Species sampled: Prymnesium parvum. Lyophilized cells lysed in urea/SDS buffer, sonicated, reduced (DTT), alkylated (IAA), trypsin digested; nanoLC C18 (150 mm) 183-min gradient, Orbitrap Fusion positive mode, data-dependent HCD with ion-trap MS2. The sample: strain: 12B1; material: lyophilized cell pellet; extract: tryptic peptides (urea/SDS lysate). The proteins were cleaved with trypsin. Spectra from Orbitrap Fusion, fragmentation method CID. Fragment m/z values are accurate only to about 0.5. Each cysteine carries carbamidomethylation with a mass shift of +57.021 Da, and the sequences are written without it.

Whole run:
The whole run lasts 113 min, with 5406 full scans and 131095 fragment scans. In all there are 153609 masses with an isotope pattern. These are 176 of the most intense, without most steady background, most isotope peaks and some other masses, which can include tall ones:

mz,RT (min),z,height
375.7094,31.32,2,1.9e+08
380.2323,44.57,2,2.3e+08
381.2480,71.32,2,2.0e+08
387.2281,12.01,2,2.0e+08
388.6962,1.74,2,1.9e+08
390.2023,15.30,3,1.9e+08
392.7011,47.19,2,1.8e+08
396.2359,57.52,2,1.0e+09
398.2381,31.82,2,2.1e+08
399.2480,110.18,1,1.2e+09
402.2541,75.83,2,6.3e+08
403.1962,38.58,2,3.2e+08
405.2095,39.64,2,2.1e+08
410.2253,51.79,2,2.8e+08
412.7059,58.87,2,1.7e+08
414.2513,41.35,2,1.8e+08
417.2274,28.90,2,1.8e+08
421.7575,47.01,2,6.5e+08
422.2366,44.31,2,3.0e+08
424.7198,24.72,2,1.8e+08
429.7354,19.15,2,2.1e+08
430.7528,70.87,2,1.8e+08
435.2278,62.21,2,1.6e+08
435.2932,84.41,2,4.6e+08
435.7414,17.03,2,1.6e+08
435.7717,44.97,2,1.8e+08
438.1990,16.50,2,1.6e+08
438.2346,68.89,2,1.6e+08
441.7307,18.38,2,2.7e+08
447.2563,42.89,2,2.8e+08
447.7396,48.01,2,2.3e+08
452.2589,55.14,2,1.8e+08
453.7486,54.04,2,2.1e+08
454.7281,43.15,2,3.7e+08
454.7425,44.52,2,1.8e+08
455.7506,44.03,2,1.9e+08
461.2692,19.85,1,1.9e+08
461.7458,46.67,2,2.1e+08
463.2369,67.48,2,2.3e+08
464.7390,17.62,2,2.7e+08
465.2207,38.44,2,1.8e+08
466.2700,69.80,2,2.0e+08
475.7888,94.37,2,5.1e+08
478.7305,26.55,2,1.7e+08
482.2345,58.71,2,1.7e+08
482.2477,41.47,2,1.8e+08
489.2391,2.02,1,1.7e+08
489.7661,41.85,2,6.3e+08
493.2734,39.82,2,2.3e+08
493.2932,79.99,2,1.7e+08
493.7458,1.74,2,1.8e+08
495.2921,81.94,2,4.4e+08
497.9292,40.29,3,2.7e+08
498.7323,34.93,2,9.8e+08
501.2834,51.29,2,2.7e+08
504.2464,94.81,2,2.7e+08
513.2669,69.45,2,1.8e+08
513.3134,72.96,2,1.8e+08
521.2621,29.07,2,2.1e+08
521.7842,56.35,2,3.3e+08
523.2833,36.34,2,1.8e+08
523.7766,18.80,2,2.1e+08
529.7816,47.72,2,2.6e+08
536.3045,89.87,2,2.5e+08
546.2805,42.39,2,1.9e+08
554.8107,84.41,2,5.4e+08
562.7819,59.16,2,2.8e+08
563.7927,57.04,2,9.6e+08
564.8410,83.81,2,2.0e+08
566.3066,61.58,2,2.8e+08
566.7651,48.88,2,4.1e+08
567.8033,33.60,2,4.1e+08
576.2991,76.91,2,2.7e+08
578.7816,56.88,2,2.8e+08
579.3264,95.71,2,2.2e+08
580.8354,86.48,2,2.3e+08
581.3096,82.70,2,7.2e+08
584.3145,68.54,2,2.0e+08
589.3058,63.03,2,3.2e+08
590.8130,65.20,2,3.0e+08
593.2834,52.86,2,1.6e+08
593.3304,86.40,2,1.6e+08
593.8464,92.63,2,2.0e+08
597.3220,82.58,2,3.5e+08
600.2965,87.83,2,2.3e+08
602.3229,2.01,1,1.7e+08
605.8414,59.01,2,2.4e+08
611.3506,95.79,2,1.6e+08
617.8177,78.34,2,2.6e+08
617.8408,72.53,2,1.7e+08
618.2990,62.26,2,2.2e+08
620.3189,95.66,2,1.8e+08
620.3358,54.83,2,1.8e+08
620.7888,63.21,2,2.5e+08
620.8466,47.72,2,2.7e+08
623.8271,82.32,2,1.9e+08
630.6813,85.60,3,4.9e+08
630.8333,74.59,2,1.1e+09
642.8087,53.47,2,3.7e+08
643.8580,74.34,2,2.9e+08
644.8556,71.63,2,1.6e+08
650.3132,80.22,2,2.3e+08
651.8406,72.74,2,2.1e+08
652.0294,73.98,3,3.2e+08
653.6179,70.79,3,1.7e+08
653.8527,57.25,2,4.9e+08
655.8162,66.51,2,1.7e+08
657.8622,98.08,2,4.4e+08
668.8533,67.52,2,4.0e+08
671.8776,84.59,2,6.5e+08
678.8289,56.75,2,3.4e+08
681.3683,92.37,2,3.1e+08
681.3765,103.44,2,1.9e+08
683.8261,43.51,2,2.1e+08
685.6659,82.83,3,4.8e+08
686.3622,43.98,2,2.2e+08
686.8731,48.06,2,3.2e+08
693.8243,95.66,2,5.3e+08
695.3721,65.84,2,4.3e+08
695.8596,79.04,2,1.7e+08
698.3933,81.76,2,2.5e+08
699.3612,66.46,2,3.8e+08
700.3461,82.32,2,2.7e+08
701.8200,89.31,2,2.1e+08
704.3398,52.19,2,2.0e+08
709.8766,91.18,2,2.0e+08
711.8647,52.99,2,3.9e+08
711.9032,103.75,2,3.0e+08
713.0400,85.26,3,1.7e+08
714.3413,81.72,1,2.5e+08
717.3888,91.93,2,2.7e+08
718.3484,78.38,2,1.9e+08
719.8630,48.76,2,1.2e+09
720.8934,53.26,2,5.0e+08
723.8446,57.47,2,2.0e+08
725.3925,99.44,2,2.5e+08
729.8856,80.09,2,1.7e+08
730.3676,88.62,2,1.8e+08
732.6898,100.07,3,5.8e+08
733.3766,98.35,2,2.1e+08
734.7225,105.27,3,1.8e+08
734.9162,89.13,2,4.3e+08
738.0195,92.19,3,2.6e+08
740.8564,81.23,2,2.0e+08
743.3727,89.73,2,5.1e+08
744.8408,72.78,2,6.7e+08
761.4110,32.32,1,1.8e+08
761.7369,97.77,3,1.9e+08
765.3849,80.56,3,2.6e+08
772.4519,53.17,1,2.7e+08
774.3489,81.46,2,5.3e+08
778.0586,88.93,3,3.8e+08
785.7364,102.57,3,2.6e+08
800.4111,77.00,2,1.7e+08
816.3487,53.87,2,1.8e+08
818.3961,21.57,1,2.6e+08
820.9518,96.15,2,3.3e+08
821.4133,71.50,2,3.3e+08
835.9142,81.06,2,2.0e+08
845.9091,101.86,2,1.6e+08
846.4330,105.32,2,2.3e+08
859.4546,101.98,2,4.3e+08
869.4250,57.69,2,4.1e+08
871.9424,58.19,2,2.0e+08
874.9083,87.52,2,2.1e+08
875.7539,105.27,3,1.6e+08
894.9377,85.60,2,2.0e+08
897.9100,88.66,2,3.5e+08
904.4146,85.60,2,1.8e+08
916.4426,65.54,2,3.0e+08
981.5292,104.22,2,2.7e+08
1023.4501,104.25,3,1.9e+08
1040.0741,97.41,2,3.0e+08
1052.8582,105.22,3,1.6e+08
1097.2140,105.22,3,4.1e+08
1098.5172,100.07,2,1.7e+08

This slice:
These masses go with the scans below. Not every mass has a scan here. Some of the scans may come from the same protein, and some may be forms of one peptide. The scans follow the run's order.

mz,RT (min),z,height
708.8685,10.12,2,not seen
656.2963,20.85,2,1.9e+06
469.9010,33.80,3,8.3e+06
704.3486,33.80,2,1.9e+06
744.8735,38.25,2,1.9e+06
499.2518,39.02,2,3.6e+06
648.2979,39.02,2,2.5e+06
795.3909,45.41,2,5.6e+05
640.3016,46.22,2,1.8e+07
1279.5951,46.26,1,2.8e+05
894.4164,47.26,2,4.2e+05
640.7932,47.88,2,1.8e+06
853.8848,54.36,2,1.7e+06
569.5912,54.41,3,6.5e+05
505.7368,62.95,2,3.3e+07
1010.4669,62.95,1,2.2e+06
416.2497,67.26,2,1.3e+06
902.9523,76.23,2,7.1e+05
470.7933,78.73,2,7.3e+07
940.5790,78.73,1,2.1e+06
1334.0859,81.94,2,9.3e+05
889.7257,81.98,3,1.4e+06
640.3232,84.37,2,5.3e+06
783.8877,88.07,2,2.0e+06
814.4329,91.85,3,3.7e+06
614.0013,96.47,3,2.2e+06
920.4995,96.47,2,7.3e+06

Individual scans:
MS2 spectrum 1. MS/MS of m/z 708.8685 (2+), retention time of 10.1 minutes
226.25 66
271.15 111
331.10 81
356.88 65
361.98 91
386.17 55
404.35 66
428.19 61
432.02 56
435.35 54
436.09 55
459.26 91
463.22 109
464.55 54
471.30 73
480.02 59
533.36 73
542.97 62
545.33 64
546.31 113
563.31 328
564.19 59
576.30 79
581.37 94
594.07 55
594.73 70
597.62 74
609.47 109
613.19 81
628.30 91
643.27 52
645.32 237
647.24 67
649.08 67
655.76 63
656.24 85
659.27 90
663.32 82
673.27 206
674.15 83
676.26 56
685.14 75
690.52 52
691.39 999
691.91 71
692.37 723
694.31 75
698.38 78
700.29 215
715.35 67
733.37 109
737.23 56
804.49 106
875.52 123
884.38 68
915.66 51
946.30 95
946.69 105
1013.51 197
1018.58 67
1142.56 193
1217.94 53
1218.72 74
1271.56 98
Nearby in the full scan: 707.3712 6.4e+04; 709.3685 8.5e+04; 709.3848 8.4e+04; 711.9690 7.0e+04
Ions assigned: 404.35 is y3+ +EKK, 533.36 is y4+ +E, 733.37 is y6+ +AE, 804.49 is y7+ +A, 875.52 is y8+ +A, 946.69 is y9+ +A, 609.47 is y12++ +AEA, 271.15 is b3+ +KAA, 471.30 is b5+ +EA, 884.38 is b10+, 1013.51 is b11+ +E, 1142.56 is b12+ +E, 386.17 is y3-H2O+, 715.35 is y6-H2O+, 1271.56 is y13-NH3+, 645.32 is y5-NH3+ or y13++
What it could be:
- KAAEAAAAAEEEKK [secure, 99%]

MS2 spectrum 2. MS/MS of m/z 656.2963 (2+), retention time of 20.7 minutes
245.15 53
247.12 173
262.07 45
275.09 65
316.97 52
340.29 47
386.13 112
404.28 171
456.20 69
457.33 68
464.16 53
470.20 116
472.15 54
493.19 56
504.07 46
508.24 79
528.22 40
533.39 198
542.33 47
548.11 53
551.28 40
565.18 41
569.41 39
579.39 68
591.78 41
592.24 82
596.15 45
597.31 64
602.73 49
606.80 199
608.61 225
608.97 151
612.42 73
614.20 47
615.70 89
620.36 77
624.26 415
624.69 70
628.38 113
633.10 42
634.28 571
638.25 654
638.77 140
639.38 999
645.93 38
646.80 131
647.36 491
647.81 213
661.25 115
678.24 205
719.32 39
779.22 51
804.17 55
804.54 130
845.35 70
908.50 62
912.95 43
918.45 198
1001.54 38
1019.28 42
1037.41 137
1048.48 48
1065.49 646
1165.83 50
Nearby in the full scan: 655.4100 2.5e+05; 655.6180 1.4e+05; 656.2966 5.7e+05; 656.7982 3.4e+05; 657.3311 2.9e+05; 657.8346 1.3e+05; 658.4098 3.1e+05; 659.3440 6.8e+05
Ions assigned: 275.09 is y2+ +QK, 404.28 is y3+ +E, 634.28 is y5+ +TE, 804.54 is y7+ +GI, 918.45 is y8+ +N, 1065.49 is y9+ +M(ox), 606.80 is y10++ +M(ox), 247.12 is b2+ +VM(ox), 508.24 is b4+ +M(ox)N, 565.18 is b5+ +G, 678.24 is b6+ +I, 779.22 is b7+ +T, 908.50 is b8+ +E, 1037.41 is b9+ +E, 386.13 is y3-H2O+, 1048.48 is y9-NH3+, 548.11 is b5-NH3+, 661.25 is b6-NH3+, 533.39 is y4+ or y9++, 647.36 is parent-H2O++
What it could be:
- VM(ox)M(ox)NGITEEQK [secure, 99%]

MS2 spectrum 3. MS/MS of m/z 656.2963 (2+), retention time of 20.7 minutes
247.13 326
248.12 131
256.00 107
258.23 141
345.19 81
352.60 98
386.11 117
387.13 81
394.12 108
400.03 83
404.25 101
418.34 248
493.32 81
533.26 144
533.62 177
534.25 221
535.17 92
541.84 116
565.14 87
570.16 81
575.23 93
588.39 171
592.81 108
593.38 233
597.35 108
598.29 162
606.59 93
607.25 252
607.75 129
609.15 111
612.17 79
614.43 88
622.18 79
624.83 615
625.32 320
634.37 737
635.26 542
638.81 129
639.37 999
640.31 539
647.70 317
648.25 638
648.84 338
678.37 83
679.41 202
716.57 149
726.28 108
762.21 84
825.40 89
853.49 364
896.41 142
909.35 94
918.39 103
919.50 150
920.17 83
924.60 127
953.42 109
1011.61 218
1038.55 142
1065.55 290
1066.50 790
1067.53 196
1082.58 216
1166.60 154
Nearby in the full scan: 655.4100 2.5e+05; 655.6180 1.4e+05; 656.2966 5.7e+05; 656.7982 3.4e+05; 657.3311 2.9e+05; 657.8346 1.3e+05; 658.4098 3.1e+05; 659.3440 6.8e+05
Same precursor as scan 2 and at about the same time. Shared peaks include that scan's b2+, b5+, b6+, y3+, y5+, y8+ and y9+.
Ions assigned: 404.25 is y3+ +EQK, 533.26 is y4+ +E, 634.37 is y5+ +T, 918.39 is y8+ +NGI, 1065.55 is y9+ +M(ox), 247.13 is b2+ +VM(ox), 394.12 is b3+ +M(ox), 565.14 is b5+ +NG, 678.37 is b6+ +I, 258.23 is y2-NH3+, 647.70 is parent-H2O++, 648.25 is parent-NH3++
What it could be:
- VM(ox)M(ox)NGITEEQK [secure, 99%]

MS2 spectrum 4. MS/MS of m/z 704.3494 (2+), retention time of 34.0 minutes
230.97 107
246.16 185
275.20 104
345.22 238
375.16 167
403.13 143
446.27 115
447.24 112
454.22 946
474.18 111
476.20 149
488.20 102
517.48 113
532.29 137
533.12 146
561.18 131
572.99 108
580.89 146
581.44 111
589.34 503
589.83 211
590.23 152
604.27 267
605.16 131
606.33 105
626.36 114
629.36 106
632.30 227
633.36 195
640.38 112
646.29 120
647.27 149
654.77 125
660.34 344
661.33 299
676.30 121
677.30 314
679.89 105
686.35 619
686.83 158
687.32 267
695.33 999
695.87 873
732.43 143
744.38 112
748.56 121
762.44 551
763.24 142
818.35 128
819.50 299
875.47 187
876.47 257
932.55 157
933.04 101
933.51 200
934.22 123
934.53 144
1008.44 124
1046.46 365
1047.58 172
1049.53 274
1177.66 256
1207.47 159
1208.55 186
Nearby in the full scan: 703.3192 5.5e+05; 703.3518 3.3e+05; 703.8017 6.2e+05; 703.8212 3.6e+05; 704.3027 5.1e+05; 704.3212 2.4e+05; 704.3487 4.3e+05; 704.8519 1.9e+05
Ions assigned: 275.20 is y2+ +KK, 403.13 is y3+ +Q, 532.29 is y4+ +E, 661.33 is y5+ +E, 762.44 is y6+ +T, 875.47 is y7+ +I, 932.55 is y8+ +G, 1046.46 is y9+ +N, 1177.66 is y10+ +M, 589.34 is y10++, 476.20 is b4+, 533.12 is b5+ +G, 646.29 is b6+ +I, 876.47 is b8+ +TE, 744.38 is y6-H2O+, 629.36 is b6-NH3+, 695.33 is parent-H2O++, 763.24 is y6+ isotope, 1047.58 is y9+ isotope
What it could be:
- VMMNGITEEQKK [secure, 99%]

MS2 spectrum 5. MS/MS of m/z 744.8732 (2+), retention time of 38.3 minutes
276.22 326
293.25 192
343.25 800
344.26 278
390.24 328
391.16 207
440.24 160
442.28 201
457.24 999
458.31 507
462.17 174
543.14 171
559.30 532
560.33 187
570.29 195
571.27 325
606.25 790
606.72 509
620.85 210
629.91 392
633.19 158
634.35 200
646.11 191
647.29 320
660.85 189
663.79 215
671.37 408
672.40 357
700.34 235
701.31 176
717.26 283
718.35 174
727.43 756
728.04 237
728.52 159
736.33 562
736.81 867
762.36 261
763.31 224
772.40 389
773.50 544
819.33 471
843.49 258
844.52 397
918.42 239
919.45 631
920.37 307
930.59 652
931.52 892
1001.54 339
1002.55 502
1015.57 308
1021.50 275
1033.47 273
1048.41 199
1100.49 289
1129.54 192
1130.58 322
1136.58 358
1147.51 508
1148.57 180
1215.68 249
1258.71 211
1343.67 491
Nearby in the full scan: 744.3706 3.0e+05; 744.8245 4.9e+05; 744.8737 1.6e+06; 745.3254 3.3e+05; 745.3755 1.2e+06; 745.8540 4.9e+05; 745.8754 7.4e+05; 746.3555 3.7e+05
Ions assigned: 343.25 is y3+ +PVK, 457.24 is y4+ +N, 570.29 is y5+ +I, 671.37 is y6+ +T, 772.40 is y7+ +T, 843.49 is y8+ +A, 930.59 is y9+ +S, 1001.54 is y10+ +A, 559.30 is b5+, 646.11 is b6+ +S, 717.26 is b7+ +A, 919.45 is b9+ +TT, 440.24 is y4-NH3+, 700.34 is b7-NH3+ or y13-H2O++, 1129.54 is y11+ or b11-NH3+, 560.33 is b5+ isotope, 920.37 is b9+ isotope
What it could be:
- ACQQASATTINPVK [secure, 99%]

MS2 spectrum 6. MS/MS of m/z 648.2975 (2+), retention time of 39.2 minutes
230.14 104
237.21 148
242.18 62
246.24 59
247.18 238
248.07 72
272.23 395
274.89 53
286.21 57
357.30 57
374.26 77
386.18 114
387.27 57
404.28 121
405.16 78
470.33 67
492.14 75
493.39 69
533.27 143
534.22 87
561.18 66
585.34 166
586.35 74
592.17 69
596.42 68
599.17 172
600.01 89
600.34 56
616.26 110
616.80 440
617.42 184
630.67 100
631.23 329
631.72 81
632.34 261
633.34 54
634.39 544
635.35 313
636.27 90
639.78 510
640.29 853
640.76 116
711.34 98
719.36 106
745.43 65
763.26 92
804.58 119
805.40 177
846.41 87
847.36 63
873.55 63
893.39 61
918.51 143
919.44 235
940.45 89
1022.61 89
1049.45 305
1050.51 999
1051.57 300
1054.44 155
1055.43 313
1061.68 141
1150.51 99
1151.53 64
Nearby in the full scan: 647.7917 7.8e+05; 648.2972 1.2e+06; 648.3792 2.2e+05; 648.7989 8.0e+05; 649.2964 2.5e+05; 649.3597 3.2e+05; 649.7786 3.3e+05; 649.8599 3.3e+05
Relative to scan 2, this peptide measures about 16.00 Da lighter. Shared peaks include that scan's b2+, y3+, y5+, y7+ and y8+. Moved by the same mass: scan 2's b4+ to 492.14, b7+ to 763.26, y9+ to 1049.45.
Ions assigned: 404.28 is y3+ +EQK, 533.27 is y4+ +E, 634.39 is y5+ +T, 374.26 is y6++ +I, 804.58 is y7+ +G, 918.51 is y8+ +N, 1049.45 is y9+ +M, 247.18 is b2+ +VM(ox), 492.14 is b4+ +MN, 763.26 is b7+ +GIT, 386.18 is y3-H2O+, 616.26 is y5-H2O+, 617.42 is y5-NH3+, 230.14 is b2-NH3+, 745.43 is b7-H2O+, 639.78 is parent-H2O++
What it could be:
- VM(ox)MNGITEEQK [secure, 99%]

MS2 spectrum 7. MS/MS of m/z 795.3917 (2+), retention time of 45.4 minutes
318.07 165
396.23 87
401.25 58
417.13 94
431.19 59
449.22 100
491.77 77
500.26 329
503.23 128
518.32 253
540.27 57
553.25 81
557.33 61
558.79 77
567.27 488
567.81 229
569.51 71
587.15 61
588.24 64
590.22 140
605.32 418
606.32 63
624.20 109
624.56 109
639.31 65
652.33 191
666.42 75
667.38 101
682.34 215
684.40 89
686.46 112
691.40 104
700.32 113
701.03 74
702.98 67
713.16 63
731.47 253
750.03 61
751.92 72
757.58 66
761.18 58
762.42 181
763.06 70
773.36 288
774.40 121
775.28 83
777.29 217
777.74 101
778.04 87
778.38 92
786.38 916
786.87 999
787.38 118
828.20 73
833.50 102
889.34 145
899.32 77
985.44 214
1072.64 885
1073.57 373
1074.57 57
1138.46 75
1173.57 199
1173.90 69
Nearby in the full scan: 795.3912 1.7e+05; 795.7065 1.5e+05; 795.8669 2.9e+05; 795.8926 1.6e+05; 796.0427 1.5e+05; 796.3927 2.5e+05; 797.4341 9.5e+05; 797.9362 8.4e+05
Ions assigned: 503.23 is y5+, 590.22 is y6+ +S, 691.40 is y7+ +T, 762.42 is y8+ +A, 833.50 is y9+ +A, 1072.64 is y12+ +PAA, 1173.57 is y13+ +T, 318.07 is b3+ +MAD, 417.13 is b4+ +V, 518.32 is b5+ +T, 686.46 is b7+ +PA, 757.58 is b8+ +A, 828.20 is b9+ +A, 899.32 is b10+ +A, 500.26 is b5-H2O+, 786.87 is parent-H2O++, 1073.57 is y12+ isotope
What it could be:
- MADVTPAAAATSPSATK [secure, 99%]

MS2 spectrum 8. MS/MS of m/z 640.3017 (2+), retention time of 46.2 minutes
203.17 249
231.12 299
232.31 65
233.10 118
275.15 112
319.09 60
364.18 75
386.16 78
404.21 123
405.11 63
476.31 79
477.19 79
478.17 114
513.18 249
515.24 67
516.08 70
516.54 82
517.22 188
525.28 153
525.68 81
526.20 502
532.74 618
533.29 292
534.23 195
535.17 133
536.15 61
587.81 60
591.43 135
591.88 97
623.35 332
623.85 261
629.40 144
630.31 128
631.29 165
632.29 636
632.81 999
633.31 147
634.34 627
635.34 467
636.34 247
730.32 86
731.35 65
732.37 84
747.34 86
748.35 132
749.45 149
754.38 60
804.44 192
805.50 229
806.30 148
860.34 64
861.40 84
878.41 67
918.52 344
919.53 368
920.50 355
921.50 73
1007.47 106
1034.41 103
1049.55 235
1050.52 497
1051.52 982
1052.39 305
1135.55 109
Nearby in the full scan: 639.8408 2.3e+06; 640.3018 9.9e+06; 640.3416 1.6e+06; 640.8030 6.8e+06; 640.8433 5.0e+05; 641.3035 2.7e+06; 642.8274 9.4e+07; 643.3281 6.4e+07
Compared with scan 6, the neutral mass is about 15.99 Da lighter. The peaks in common include that scan's y3+, y5+, y7+, y8+ and y9+. Moved by the same mass: that scan's b2+ to 231.12, b4+ to 476.31.
Ions assigned: 275.15 is y2+ +QK, 404.21 is y3+ +E, 634.34 is y5+ +TE, 804.44 is y7+ +GI, 918.52 is y8+ +N, 1049.55 is y9+ +M, 525.28 is y9++, 231.12 is b2+ +VM, 476.31 is b4+ +MN, 386.16 is y3-H2O+, 629.40 is b6-NH3+, 730.32 is b7-NH3+, 203.17 is a2+, 533.29 is y4+ or b5+, 747.34 is b7+ or y6+, 631.29 is parent-H2O++, 632.29 is parent-NH3++
What it could be:
- VMMNGITEEQK [secure, 99%]

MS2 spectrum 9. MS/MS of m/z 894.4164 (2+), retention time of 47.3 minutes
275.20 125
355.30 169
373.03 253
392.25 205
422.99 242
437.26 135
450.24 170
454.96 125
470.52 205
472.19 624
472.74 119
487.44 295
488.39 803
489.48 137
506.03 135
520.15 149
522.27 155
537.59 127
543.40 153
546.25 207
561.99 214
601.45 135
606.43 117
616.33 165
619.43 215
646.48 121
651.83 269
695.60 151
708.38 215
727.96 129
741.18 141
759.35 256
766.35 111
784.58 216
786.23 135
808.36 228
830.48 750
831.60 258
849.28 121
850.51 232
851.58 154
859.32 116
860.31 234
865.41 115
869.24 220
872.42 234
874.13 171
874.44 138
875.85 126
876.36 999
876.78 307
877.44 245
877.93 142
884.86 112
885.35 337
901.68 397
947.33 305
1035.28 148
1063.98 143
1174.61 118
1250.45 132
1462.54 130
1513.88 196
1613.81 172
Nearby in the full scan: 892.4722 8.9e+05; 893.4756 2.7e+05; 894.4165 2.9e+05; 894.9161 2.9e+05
Ions assigned: 830.48 is y7+, 901.68 is y8+ +A, 766.35 is y16++, 472.19 is b7+, 543.40 is b8+ +A, 759.35 is b10+ +SE, 1613.81 is b19+, 885.35 is parent-H2O++, 831.60 is y7+ isotope
What it could be:
- GAGAASGASEGAAPQAMVER [probable, 90%]

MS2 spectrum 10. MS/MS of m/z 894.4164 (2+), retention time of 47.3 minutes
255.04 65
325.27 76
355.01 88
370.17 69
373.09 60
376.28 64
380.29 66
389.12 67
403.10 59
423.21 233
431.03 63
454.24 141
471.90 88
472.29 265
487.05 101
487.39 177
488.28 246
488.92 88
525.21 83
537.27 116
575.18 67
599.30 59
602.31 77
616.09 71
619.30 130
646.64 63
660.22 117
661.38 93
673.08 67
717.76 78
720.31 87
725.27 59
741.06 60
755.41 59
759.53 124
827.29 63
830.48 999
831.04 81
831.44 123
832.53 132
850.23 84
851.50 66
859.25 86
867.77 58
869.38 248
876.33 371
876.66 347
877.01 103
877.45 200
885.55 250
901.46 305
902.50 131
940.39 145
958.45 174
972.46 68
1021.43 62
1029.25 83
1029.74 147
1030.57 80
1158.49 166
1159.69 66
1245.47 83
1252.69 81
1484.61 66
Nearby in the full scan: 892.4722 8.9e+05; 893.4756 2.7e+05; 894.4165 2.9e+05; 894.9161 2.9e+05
Same precursor as scan 9 and at about the same time. Shared peaks include that scan's b7+, b10+, y7+ and y8+.
Ions assigned: 830.48 is y7+, 901.46 is y8+ +A, 972.46 is y9+ +A, 1029.74 is y10+ +G, 1158.49 is y11+ +E, 472.29 is b7+, 759.53 is b10+ +ASE, 958.45 is b13+ +GAA, 1484.61 is b18+, 454.24 is b7-H2O+, 525.21 is b8-H2O+, 869.38 is b12-H2O+, 940.39 is b13-H2O+, 602.31 is a9+, 885.55 is parent-H2O++, 902.50 is y8+ isotope, 1030.57 is y10+ isotope, 1159.69 is y11+ isotope
What it could be:
- GAGAASGASEGAAPQAMVER [probable, 90%]

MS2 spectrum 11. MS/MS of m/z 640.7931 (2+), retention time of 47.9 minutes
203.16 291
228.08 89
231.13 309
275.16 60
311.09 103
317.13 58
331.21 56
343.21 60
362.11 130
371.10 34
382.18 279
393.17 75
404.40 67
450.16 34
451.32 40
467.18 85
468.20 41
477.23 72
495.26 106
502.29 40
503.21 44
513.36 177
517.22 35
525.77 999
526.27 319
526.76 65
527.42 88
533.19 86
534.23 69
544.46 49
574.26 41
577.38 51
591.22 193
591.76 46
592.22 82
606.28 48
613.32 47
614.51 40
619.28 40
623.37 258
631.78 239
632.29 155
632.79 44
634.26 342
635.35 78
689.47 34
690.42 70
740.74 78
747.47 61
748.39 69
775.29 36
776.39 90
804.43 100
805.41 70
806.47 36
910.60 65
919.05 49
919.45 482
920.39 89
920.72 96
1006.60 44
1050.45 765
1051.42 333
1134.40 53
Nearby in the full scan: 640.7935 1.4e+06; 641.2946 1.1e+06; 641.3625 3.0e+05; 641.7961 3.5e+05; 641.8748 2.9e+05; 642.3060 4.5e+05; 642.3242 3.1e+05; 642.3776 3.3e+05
Compared with scan 8, the neutral mass is about 0.98 Da heavier. Recurring here: scan 8's b2+, y2+, y5+, y7+ and y9++.
Ions assigned: 275.16 is y2+ +QK, 533.19 is y4+ +EE, 634.26 is y5+ +T, 747.47 is y6+ +I, 804.43 is y7+ +G, 919.45 is y8+ +N(deam), 1050.45 is y9+ +M, 525.77 is y9++, 591.22 is y10++ +M, 231.13 is b2+ +VM, 362.11 is b3+ +M, 477.23 is b4+ +N(deam), 534.23 is b5+ +G, 748.39 is b7+ +IT, 1134.40 is b10+ +EEQ, 203.16 is a2+, 619.28 is a6+, 631.78 is parent-H2O++, 635.35 is y5+ isotope, 920.39 is y8+ isotope, 1051.42 is y9+ isotope
What it could be:
- VMMN(deam)GITEEQK [secure, 99%]

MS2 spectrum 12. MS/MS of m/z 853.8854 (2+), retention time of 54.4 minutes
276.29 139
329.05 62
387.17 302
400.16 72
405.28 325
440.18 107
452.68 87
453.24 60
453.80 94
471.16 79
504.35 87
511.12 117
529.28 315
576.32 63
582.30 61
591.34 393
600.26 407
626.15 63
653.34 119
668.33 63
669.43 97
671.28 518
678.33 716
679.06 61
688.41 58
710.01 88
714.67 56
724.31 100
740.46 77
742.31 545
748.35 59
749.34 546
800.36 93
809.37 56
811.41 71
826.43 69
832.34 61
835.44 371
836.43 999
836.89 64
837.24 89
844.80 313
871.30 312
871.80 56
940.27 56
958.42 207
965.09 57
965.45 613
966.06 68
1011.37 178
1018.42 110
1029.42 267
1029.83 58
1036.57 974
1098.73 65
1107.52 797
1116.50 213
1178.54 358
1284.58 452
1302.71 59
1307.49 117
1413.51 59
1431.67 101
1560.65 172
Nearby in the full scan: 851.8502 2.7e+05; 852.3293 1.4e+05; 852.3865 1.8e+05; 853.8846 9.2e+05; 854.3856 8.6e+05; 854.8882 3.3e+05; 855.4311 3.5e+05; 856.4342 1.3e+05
Ions assigned: 276.29 is y2+ +EK, 405.28 is y3+ +E, 504.35 is y4+ +V, 591.34 is y5+ +S, 678.33 is y6+ +S, 749.34 is y7+ +A, 836.43 is y8+ +S, 965.45 is y9+ +E, 1036.57 is y10+ +A, 1107.52 is y11+ +A, 1178.54 is y12+ +A, 1307.49 is y13+ +E, 329.05 is b4+, 400.16 is b5+ +A, 529.28 is b6+ +E, 600.26 is b7+ +A, 671.28 is b8+ +A, 742.31 is b9+ +A, 871.30 is b10+ +E, 958.42 is b11+ +S, 1029.42 is b12+ +A, 1116.50 is b13+ +S, 1302.71 is b15+ +SV, 1431.67 is b16+ +E, 1560.65 is b17+ +E, 387.17 is y3-H2O+, 1018.42 is y10-H2O+, 809.37 is y17-H2O++, 511.12 is b6-H2O+, 582.30 is b7-H2O+, 653.34 is b8-H2O+, 724.31 is b9-H2O+, 940.27 is b11-H2O+, 1011.37 is b12-H2O+, 1284.58 is b15-H2O+, 1413.51 is b16-H2O+, 844.80 is parent-H2O++
What it could be:
- AAADAEAAAESASSVEEK [secure, 99%]

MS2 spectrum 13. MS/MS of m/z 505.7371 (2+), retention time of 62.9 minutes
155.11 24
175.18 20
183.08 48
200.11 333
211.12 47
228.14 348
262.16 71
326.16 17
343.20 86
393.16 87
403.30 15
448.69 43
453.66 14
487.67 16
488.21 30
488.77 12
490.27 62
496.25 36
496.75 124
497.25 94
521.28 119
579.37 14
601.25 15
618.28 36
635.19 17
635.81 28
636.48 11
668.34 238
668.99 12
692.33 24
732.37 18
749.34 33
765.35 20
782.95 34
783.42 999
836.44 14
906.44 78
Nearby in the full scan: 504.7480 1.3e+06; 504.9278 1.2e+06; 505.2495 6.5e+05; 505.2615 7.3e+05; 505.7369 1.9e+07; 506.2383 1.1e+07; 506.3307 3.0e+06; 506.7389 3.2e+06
Ions assigned: 175.18 is y1+ +R, 262.16 is y2+ +S, 393.16 is y3+ +M, 521.28 is y4+ +Q, 668.34 is y5+ +F, 783.42 is y6+ +D, 448.69 is y7++ +L, 228.14 is b2+ +NL, 343.20 is b3+ +D, 490.27 is b4+ +F, 618.28 is b5+ +Q, 749.34 is b6+ +M, 836.44 is b7+ +S, 765.35 is y6-H2O+, 211.12 is b2-NH3+, 326.16 is b3-NH3+, 601.25 is b5-NH3+, 200.11 is a2+, 496.75 is parent-H2O++
What it could be:
- NLDFQMSR [secure, 99%]

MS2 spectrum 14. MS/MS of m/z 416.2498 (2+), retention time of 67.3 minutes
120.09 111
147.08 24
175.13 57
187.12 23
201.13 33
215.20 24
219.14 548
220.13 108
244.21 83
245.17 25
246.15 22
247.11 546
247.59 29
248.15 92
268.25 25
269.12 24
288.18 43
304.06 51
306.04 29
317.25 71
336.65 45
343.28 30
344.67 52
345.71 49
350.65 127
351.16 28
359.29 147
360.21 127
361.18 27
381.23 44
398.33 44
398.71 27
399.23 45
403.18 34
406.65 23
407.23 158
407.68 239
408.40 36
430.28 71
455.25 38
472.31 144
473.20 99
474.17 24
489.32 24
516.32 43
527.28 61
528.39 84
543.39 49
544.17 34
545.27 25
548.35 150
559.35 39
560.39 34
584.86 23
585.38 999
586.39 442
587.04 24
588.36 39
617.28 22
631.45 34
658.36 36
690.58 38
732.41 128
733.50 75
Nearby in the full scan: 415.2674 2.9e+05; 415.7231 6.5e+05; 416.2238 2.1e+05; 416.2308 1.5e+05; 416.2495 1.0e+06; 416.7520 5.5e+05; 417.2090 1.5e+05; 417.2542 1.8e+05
Ions assigned: 147.08 is y1+ +K, 244.21 is y2+ +P, 343.28 is y3+ +V, 472.31 is y4+ +E, 585.38 is y5+ +L, 732.41 is y6+ +F, 247.11 is b2+ +VF, 360.21 is b3+ +L, 489.32 is b4+ +E, 588.36 is b5+ +V, 455.25 is y4-NH3+, 219.14 is a2+, 407.23 is parent-H2O++, 120.09 is F immonium, 361.18 is b3+ isotope, 586.39 is y5+ isotope, 733.50 is y6+ isotope
What it could be:
- VFLEVPK [secure, 99%]

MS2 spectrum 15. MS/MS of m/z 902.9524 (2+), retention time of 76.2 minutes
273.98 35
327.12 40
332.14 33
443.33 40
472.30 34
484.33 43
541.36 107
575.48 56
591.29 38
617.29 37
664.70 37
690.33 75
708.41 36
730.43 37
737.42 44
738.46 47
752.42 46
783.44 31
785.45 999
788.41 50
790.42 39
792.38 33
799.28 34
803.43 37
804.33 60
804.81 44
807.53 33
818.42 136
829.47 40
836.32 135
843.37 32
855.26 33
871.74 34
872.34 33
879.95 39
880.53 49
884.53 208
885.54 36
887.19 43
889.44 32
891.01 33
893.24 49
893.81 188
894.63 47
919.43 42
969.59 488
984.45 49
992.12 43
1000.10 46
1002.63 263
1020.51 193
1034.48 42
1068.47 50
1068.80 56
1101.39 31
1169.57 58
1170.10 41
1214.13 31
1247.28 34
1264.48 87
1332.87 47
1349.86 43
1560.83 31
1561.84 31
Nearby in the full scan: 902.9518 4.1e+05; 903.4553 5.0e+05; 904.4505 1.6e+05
Ions assigned: 332.14 is y4+, 617.29 is y7+ +GVE, 785.45 is y9+ +PA, 969.59 is y11+ +AL, 1068.80 is y12+ +V, 1169.57 is y13+ +T, 1332.87 is y14+ +Y, 803.43 is y17++ +GSE, 737.42 is b7+, 836.32 is b8+ +V, 1020.51 is b10+ +AL, 443.33 is y5-H2O+, 880.53 is y10-H2O+, 327.12 is b4-NH3+, 818.42 is b8-H2O+, 889.44 is b9-H2O+, 1002.63 is b10-H2O+, 893.81 is parent-H2O++
What it could be:
- AQGSEYTVALPAGVEGGAK [probable, 90%]

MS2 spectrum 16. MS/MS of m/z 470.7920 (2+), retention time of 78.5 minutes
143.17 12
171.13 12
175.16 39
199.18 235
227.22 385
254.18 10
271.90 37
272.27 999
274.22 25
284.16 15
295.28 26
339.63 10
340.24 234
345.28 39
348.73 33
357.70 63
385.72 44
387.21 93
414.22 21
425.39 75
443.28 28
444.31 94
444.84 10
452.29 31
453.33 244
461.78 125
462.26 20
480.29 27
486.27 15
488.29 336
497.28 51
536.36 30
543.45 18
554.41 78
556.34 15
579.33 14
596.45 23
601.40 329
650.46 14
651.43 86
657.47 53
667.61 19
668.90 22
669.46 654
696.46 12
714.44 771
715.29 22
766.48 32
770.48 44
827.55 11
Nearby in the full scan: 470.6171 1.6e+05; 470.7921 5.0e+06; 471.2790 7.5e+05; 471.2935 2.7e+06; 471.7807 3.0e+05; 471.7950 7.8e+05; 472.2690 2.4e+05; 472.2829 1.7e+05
Ions assigned: 175.16 is y1+ +R, 272.27 is y2+ +P, 387.21 is y3+ +D, 488.29 is y4+ +T, 601.40 is y5+ +L, 714.44 is y6+ +L, 357.70 is y6++, 414.22 is y7++ +L, 227.22 is b2+ +LL, 340.24 is b3+ +L, 453.33 is b4+ +L, 554.41 is b5+ +T, 669.46 is b6+ +D, 766.48 is b7+ +P, 348.73 is y6-H2O++, 536.36 is b5-H2O+, 651.43 is b6-H2O+, 199.18 is a2+, 425.39 is a4+, 461.78 is parent-H2O++, 715.29 is y6+ isotope
What it could be:
- LLLLTDPR [secure, 99%]

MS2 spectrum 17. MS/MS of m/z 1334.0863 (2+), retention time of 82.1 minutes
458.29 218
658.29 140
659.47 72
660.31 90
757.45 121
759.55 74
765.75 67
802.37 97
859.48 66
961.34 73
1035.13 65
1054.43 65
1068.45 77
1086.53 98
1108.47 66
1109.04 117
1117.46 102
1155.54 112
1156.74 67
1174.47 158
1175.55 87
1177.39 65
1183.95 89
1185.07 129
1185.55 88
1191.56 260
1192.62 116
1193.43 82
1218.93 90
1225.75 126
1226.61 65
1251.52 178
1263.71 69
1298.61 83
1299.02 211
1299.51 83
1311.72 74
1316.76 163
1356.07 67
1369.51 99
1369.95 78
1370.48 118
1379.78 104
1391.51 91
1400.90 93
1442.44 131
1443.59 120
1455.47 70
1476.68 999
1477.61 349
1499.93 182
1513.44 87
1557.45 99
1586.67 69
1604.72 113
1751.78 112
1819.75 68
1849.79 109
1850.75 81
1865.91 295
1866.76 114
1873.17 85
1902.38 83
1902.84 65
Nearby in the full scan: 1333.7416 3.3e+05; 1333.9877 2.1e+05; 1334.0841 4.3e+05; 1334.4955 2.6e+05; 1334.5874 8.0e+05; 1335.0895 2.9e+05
Ions assigned: 1251.52 is y12+, 1379.78 is y14+ +GA, 1476.68 is y15+ +P, 1604.72 is y16+ +Q, 1751.78 is y17+ +F, 1865.91 is y18+ +N, 1117.46 is y22++, 1225.75 is y24++ +TD, 802.37 is b8+, 1191.56 is b11+ +NFQ, 658.29 is y6-NH3+, 1586.67 is y16-H2O+, 1108.47 is y22-H2O++, 1174.47 is b11-NH3+, 659.47 is y6-NH3+ isotope, 1175.55 is b11-NH3+ isotope, 1192.62 is b11+ isotope, 1477.61 is y15+ isotope, 1866.76 is y18+ isotope
What it could be:
- GCTDPSAINFQPGATADDSSCVAAVR [probable, 90%]

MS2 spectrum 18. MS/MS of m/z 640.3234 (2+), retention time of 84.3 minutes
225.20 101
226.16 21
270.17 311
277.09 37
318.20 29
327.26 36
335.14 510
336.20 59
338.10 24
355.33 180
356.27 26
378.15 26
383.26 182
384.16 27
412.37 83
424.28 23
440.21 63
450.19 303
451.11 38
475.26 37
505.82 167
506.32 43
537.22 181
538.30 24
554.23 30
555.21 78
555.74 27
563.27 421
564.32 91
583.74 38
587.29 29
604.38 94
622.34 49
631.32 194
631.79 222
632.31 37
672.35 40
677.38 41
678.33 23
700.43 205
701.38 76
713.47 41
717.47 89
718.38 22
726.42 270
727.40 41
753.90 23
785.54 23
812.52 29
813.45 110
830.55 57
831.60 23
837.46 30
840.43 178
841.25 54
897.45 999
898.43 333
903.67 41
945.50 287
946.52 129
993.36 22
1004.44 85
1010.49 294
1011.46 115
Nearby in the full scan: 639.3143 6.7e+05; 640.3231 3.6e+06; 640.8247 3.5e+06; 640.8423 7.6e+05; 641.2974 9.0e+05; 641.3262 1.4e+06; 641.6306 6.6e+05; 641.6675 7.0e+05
Ions assigned: 335.14 is y2+ +CR, 450.19 is y3+ +D, 563.27 is y4+ +I, 726.42 is y5+ +Y, 840.43 is y6+ +N, 897.45 is y7+ +G, 1010.49 is y8+ +L, 505.82 is y8++, 270.17 is b3+ +LGV, 383.26 is b4+ +L, 554.23 is b6+ +GN, 717.47 is b7+ +Y, 830.55 is b8+ +I, 945.50 is b9+ +D, 318.20 is y2-NH3+, 993.36 is y8-NH3+, 537.22 is b6-NH3+, 700.43 is b7-NH3+, 812.52 is b8-H2O+, 813.45 is b8-NH3+, 355.33 is a4+, 631.32 is parent-H2O++, 384.16 is b4+ isotope, 451.11 is y3+ isotope, 538.30 is b6-NH3+ isotope, 564.32 is y4+ isotope, 701.38 is b7-NH3+ isotope, 718.38 is b7+ isotope, 727.40 is y5+ isotope, 831.60 is b8+ isotope, 841.25 is y6+ isotope, 898.43 is y7+ isotope, 946.52 is b9+ isotope, 1011.46 is y8+ isotope
What it could be:
- LGVLGNYIDCR [secure, 99%]

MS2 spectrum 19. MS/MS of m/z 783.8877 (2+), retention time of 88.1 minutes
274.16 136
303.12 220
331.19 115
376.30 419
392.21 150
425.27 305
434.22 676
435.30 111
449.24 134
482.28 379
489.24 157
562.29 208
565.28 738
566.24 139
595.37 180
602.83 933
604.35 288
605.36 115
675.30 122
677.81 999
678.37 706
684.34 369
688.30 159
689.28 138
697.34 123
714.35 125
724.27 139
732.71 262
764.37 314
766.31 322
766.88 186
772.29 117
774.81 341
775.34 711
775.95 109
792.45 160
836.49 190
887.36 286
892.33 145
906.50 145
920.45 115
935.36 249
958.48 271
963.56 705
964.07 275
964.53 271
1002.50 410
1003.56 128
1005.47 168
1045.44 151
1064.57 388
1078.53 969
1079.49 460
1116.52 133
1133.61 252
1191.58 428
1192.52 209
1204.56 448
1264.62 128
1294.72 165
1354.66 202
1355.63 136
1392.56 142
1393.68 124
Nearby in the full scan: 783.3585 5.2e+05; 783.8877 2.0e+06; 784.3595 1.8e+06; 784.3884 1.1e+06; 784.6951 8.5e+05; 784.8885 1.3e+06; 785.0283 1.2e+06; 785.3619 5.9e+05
Ions assigned: 303.12 is y2+ +QR, 434.22 is y3+ +M, 565.28 is y4+ +M, 678.37 is y5+ +L, 792.45 is y6+ +N, 906.50 is y7+ +N, 963.56 is y8+ +G, 482.28 is y8++, 1078.53 is y9+ +D, 1191.58 is y10+ +I, 1354.66 is y11+ +Y, 677.81 is y11++, 376.30 is b3+ +VIY, 489.24 is b4+ +I, 604.35 is b5+ +D, 1002.50 is b9+, 1133.61 is b10+ +M, 1264.62 is b11+ +M, 1392.56 is b12+ +Q, 1116.52 is b10-NH3+, 774.81 is parent-H2O++, 435.30 is y3+ isotope, 566.24 is y4+ isotope, 605.36 is b5+ isotope, 1003.56 is b9+ isotope, 1079.49 is y9+ isotope, 1192.52 is y10+ isotope, 1355.63 is y11+ isotope, 1393.68 is b12+ isotope
What it could be:
- VIYIDGNNLMMQR [secure, 99%]

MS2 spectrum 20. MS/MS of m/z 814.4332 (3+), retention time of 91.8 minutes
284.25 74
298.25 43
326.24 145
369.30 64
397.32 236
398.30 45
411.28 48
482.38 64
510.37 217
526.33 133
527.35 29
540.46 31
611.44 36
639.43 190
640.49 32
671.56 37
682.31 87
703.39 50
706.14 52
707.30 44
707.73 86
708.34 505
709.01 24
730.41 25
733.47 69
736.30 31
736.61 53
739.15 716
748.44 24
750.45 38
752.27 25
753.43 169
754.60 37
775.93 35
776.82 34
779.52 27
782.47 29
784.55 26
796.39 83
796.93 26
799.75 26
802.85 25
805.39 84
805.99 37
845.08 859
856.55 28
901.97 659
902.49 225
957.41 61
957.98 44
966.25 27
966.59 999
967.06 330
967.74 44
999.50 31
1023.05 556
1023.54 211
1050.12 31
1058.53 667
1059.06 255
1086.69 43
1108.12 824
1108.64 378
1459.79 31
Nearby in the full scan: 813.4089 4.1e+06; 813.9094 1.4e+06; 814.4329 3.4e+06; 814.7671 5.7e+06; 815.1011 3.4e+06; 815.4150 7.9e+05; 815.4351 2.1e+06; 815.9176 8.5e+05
Ions assigned: 703.39 is y12++, 796.39 is y14++ +AD, 845.08 is y15++ +P, 901.97 is y16++ +N, 966.59 is y17++ +E, 1023.05 is y18++ +I, 682.31 is y18+++, 1058.53 is y19++ +A, 1108.12 is y20++ +V, 739.15 is y20+++, 326.24 is b3+ +IIV, 397.32 is b4+ +A, 510.37 is b5+ +I, 639.43 is b6+ +E, 753.43 is b7+ +N, 298.25 is a3+, 369.30 is a4+, 482.38 is a5+, 611.44 is a6+, 398.30 is b4+ isotope, 640.49 is b6+ isotope
What it could be:
- IIVAIENPADVCVISARPYGQR [probable, 90%]

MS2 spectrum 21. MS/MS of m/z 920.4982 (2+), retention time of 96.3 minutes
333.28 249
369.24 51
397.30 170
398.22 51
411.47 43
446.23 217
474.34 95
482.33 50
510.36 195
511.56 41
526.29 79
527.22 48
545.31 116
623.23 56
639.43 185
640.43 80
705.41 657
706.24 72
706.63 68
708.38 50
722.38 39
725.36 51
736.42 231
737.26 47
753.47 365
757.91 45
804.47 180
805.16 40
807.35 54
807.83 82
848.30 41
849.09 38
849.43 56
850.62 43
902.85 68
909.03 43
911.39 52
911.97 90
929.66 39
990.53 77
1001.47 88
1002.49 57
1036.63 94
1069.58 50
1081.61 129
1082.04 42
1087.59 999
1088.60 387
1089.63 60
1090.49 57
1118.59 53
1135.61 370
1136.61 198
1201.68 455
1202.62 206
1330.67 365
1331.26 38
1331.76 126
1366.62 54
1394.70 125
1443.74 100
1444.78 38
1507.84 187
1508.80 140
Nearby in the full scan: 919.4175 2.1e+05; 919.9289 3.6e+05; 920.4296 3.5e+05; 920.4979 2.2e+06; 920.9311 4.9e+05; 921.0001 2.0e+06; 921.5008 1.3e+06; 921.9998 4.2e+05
Relative to scan 20, this peptide measures about 601.30 Da lighter. Shared peaks include that scan's b4+, b5+, b6+ and b7+. Shifted by that mass, divided by the ion's charge: that scan's y18++ to 722.38 (y13++ here), y19++ to 757.91 (y14++ here), y20++ to 807.83 (y15++ here).
Ions assigned: 333.28 is y3+ +SAR, 446.23 is y4+ +I, 545.31 is y5+ +V, 705.41 is y6+ +C, 804.47 is y7+ +V, 990.53 is y9+ +AD, 1087.59 is y10+ +P, 1201.68 is y11+ +N, 1330.67 is y12+ +E, 1443.74 is y13+ +I, 722.38 is y13++, 757.91 is y14++ +A, 807.83 is y15++ +V, 397.30 is b4+, 510.36 is b5+ +I, 639.43 is b6+ +E, 753.47 is b7+ +N, 1036.63 is b10+ +PAD, 1135.61 is b11+ +V, 1394.70 is b13+ +CV, 1507.84 is b14+ +I, 1069.58 is y10-H2O+, 736.42 is b7-NH3+, 1118.59 is b11-NH3+, 369.24 is a4+, 482.33 is a5+, 398.22 is b4+ isotope, 640.43 is b6+ isotope, 706.24 is y6+ isotope, 737.26 is b7-NH3+ isotope, 1088.60 is y10+ isotope, 1136.61 is b11+ isotope, 1202.62 is y11+ isotope, 1444.78 is y13+ isotope, 1508.80 is b14+ isotope
What it could be:
- IIVAIENPADVCVISAR [secure, 99%]

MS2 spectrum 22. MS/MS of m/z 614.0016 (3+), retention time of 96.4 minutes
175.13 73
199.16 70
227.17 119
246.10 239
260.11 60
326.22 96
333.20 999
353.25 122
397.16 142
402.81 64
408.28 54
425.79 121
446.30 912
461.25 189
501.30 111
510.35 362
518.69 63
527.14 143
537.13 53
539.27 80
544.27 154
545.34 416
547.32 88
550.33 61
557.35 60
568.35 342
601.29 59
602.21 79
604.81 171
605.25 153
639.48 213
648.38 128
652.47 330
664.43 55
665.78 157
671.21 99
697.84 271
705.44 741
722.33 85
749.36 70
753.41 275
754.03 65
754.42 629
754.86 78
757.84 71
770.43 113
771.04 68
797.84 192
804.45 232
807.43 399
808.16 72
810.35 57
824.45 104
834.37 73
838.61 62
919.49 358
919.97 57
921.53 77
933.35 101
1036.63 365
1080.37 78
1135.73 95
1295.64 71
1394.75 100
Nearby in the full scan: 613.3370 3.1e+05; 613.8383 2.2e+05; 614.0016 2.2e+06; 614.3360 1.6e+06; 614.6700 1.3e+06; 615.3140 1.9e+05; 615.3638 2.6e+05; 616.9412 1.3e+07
The same neutral mass as scan 21, in a different charge state and at about the same time. Recurring here: scan 21's y3+, y4+, y5+, y6+, y7+, y13++, y14++ and y15++.
Ions assigned: 175.13 is y1+ +R, 246.10 is y2+ +A, 333.20 is y3+ +S, 446.30 is y4+ +I, 545.34 is y5+ +V, 705.44 is y6+ +C, 353.25 is y6++, 804.45 is y7+ +V, 402.81 is y7++, 919.49 is y8+ +D, 544.27 is y10++ +PA, 601.29 is y11++ +N, 665.78 is y12++ +E, 722.33 is y13++ +I, 757.84 is y14++ +A, 807.43 is y15++ +V, 227.17 is b2+ +II, 326.22 is b3+ +V, 397.16 is b4+ +A, 510.35 is b5+ +I, 753.41 is b7+ +EN, 425.79 is b8++ +P, 921.53 is b9+ +A, 461.25 is b9++, 1036.63 is b10+ +D, 518.69 is b10++, 1135.73 is b11+ +V, 568.35 is b11++, 1295.64 is b12+ +C, 648.38 is b12++, 1394.75 is b13+ +V, 697.84 is b13++, 754.42 is b14++ +I, 797.84 is b15++ +S, 824.45 is b16-H2O++, 199.16 is a2+, 639.48 is b6+ or b12-H2O++
What it could be:
- IIVAIENPADVCVISAR [secure, 99%]

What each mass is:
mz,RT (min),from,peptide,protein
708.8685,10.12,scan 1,KAAEAAAAAEEEKK,Uncharacterized protein (A0AB34IKG8)
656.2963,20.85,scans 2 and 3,VM(ox)M(ox)NGITEEQK,Small ribosomal subunit protein uS2 (A0AB34IFM7)
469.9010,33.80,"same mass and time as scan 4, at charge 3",VMMNGITEEQKK,Small ribosomal subunit protein uS2 (A0AB34IFM7)
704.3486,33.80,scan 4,VMMNGITEEQKK,Small ribosomal subunit protein uS2 (A0AB34IFM7)
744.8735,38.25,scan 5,ACQQASATTINPVK,NYN domain-containing protein (A0AB34IHS0)
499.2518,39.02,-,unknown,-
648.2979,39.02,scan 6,VM(ox)MNGITEEQK,Small ribosomal subunit protein uS2 (A0AB34IFM7)
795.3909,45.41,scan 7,MADVTPAAAATSPSATK,Protein kinase domain-containing protein (A0AB34JPQ0)
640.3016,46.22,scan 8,VMMNGITEEQK,Small ribosomal subunit protein uS2 (A0AB34IFM7)
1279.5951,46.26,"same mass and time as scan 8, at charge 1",VMMNGITEEQK,Small ribosomal subunit protein uS2 (A0AB34IFM7)
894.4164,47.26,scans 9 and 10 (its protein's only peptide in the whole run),GAGAASGASEGAAPQAMVER,Uncharacterized protein (A0AB34IIB2) (rests on one peptide)
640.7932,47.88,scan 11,VMMN(deam)GITEEQK,Small ribosomal subunit protein uS2 (A0AB34IFM7)
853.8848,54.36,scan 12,AAADAEAAAESASSVEEK,Uncharacterized protein (A0AB34IKG8)
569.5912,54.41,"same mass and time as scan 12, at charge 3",AAADAEAAAESASSVEEK,Uncharacterized protein (A0AB34IKG8)
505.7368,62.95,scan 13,NLDFQMSR,Small ribosomal subunit protein uS2 (A0AB34IFM7)
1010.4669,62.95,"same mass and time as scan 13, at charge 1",NLDFQMSR,Small ribosomal subunit protein uS2 (A0AB34IFM7)
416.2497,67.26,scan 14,VFLEVPK,FACT complex subunit (A0AB34IQF7)
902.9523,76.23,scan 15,AQGSEYTVALPAGVEGGAK,FACT complex subunit (A0AB34IQF7)
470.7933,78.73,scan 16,LLLLTDPR,Small ribosomal subunit protein uS2 (A0AB34IFM7)
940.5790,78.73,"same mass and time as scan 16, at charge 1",LLLLTDPR,Small ribosomal subunit protein uS2 (A0AB34IFM7)
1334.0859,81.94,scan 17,GCTDPSAINFQPGATADDSSCVAAVR,Uncharacterized protein (A0AB34K050)
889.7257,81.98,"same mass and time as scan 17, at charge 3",GCTDPSAINFQPGATADDSSCVAAVR,Uncharacterized protein (A0AB34K050)
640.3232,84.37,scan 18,LGVLGNYIDCR,Uncharacterized protein (A0AB34K050)
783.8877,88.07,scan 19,VIYIDGNNLMMQR,NYN domain-containing protein (A0AB34IHS0)
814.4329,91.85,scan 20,IIVAIENPADVCVISARPYGQR,Small ribosomal subunit protein uS2 (A0AB34IFM7)
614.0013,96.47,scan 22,IIVAIENPADVCVISAR,Small ribosomal subunit protein uS2 (A0AB34IFM7)
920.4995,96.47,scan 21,IIVAIENPADVCVISAR,Small ribosomal subunit protein uS2 (A0AB34IFM7)

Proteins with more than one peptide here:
- Scans 1 and 12: 2 peptides of Uncharacterized protein (AB1Y20_011806, A0AB34IKG8). These scans cover residues 473-490 and 561-574 of its 893 residues.
- Scans 2, 3, 4, 6, 8, 11, 13, 16, 20, 21 and 22: 6 peptides of Small ribosomal subunit protein uS2 (AB1Y20_013968, A0AB34IFM7). These scans cover residues 2-13, 30-37, 65-86 and 122-129 of its 288 residues.
- Scans 5 and 19: 2 peptides of NYN domain-containing protein (AB1Y20_013450, A0AB34IHS0). These scans cover residues 51-63 and 150-163 of its 189 residues.
- Scans 14 and 15: 2 peptides of FACT complex subunit (AB1Y20_010838, A0AB34IQF7). These scans cover residues 545-551 and 642-660 of its 694 residues.
- Scans 17 and 18: 2 peptides of Uncharacterized protein (AB1Y20_008262, A0AB34K050). These scans cover residues 209-219 and 959-984 of its 1174 residues.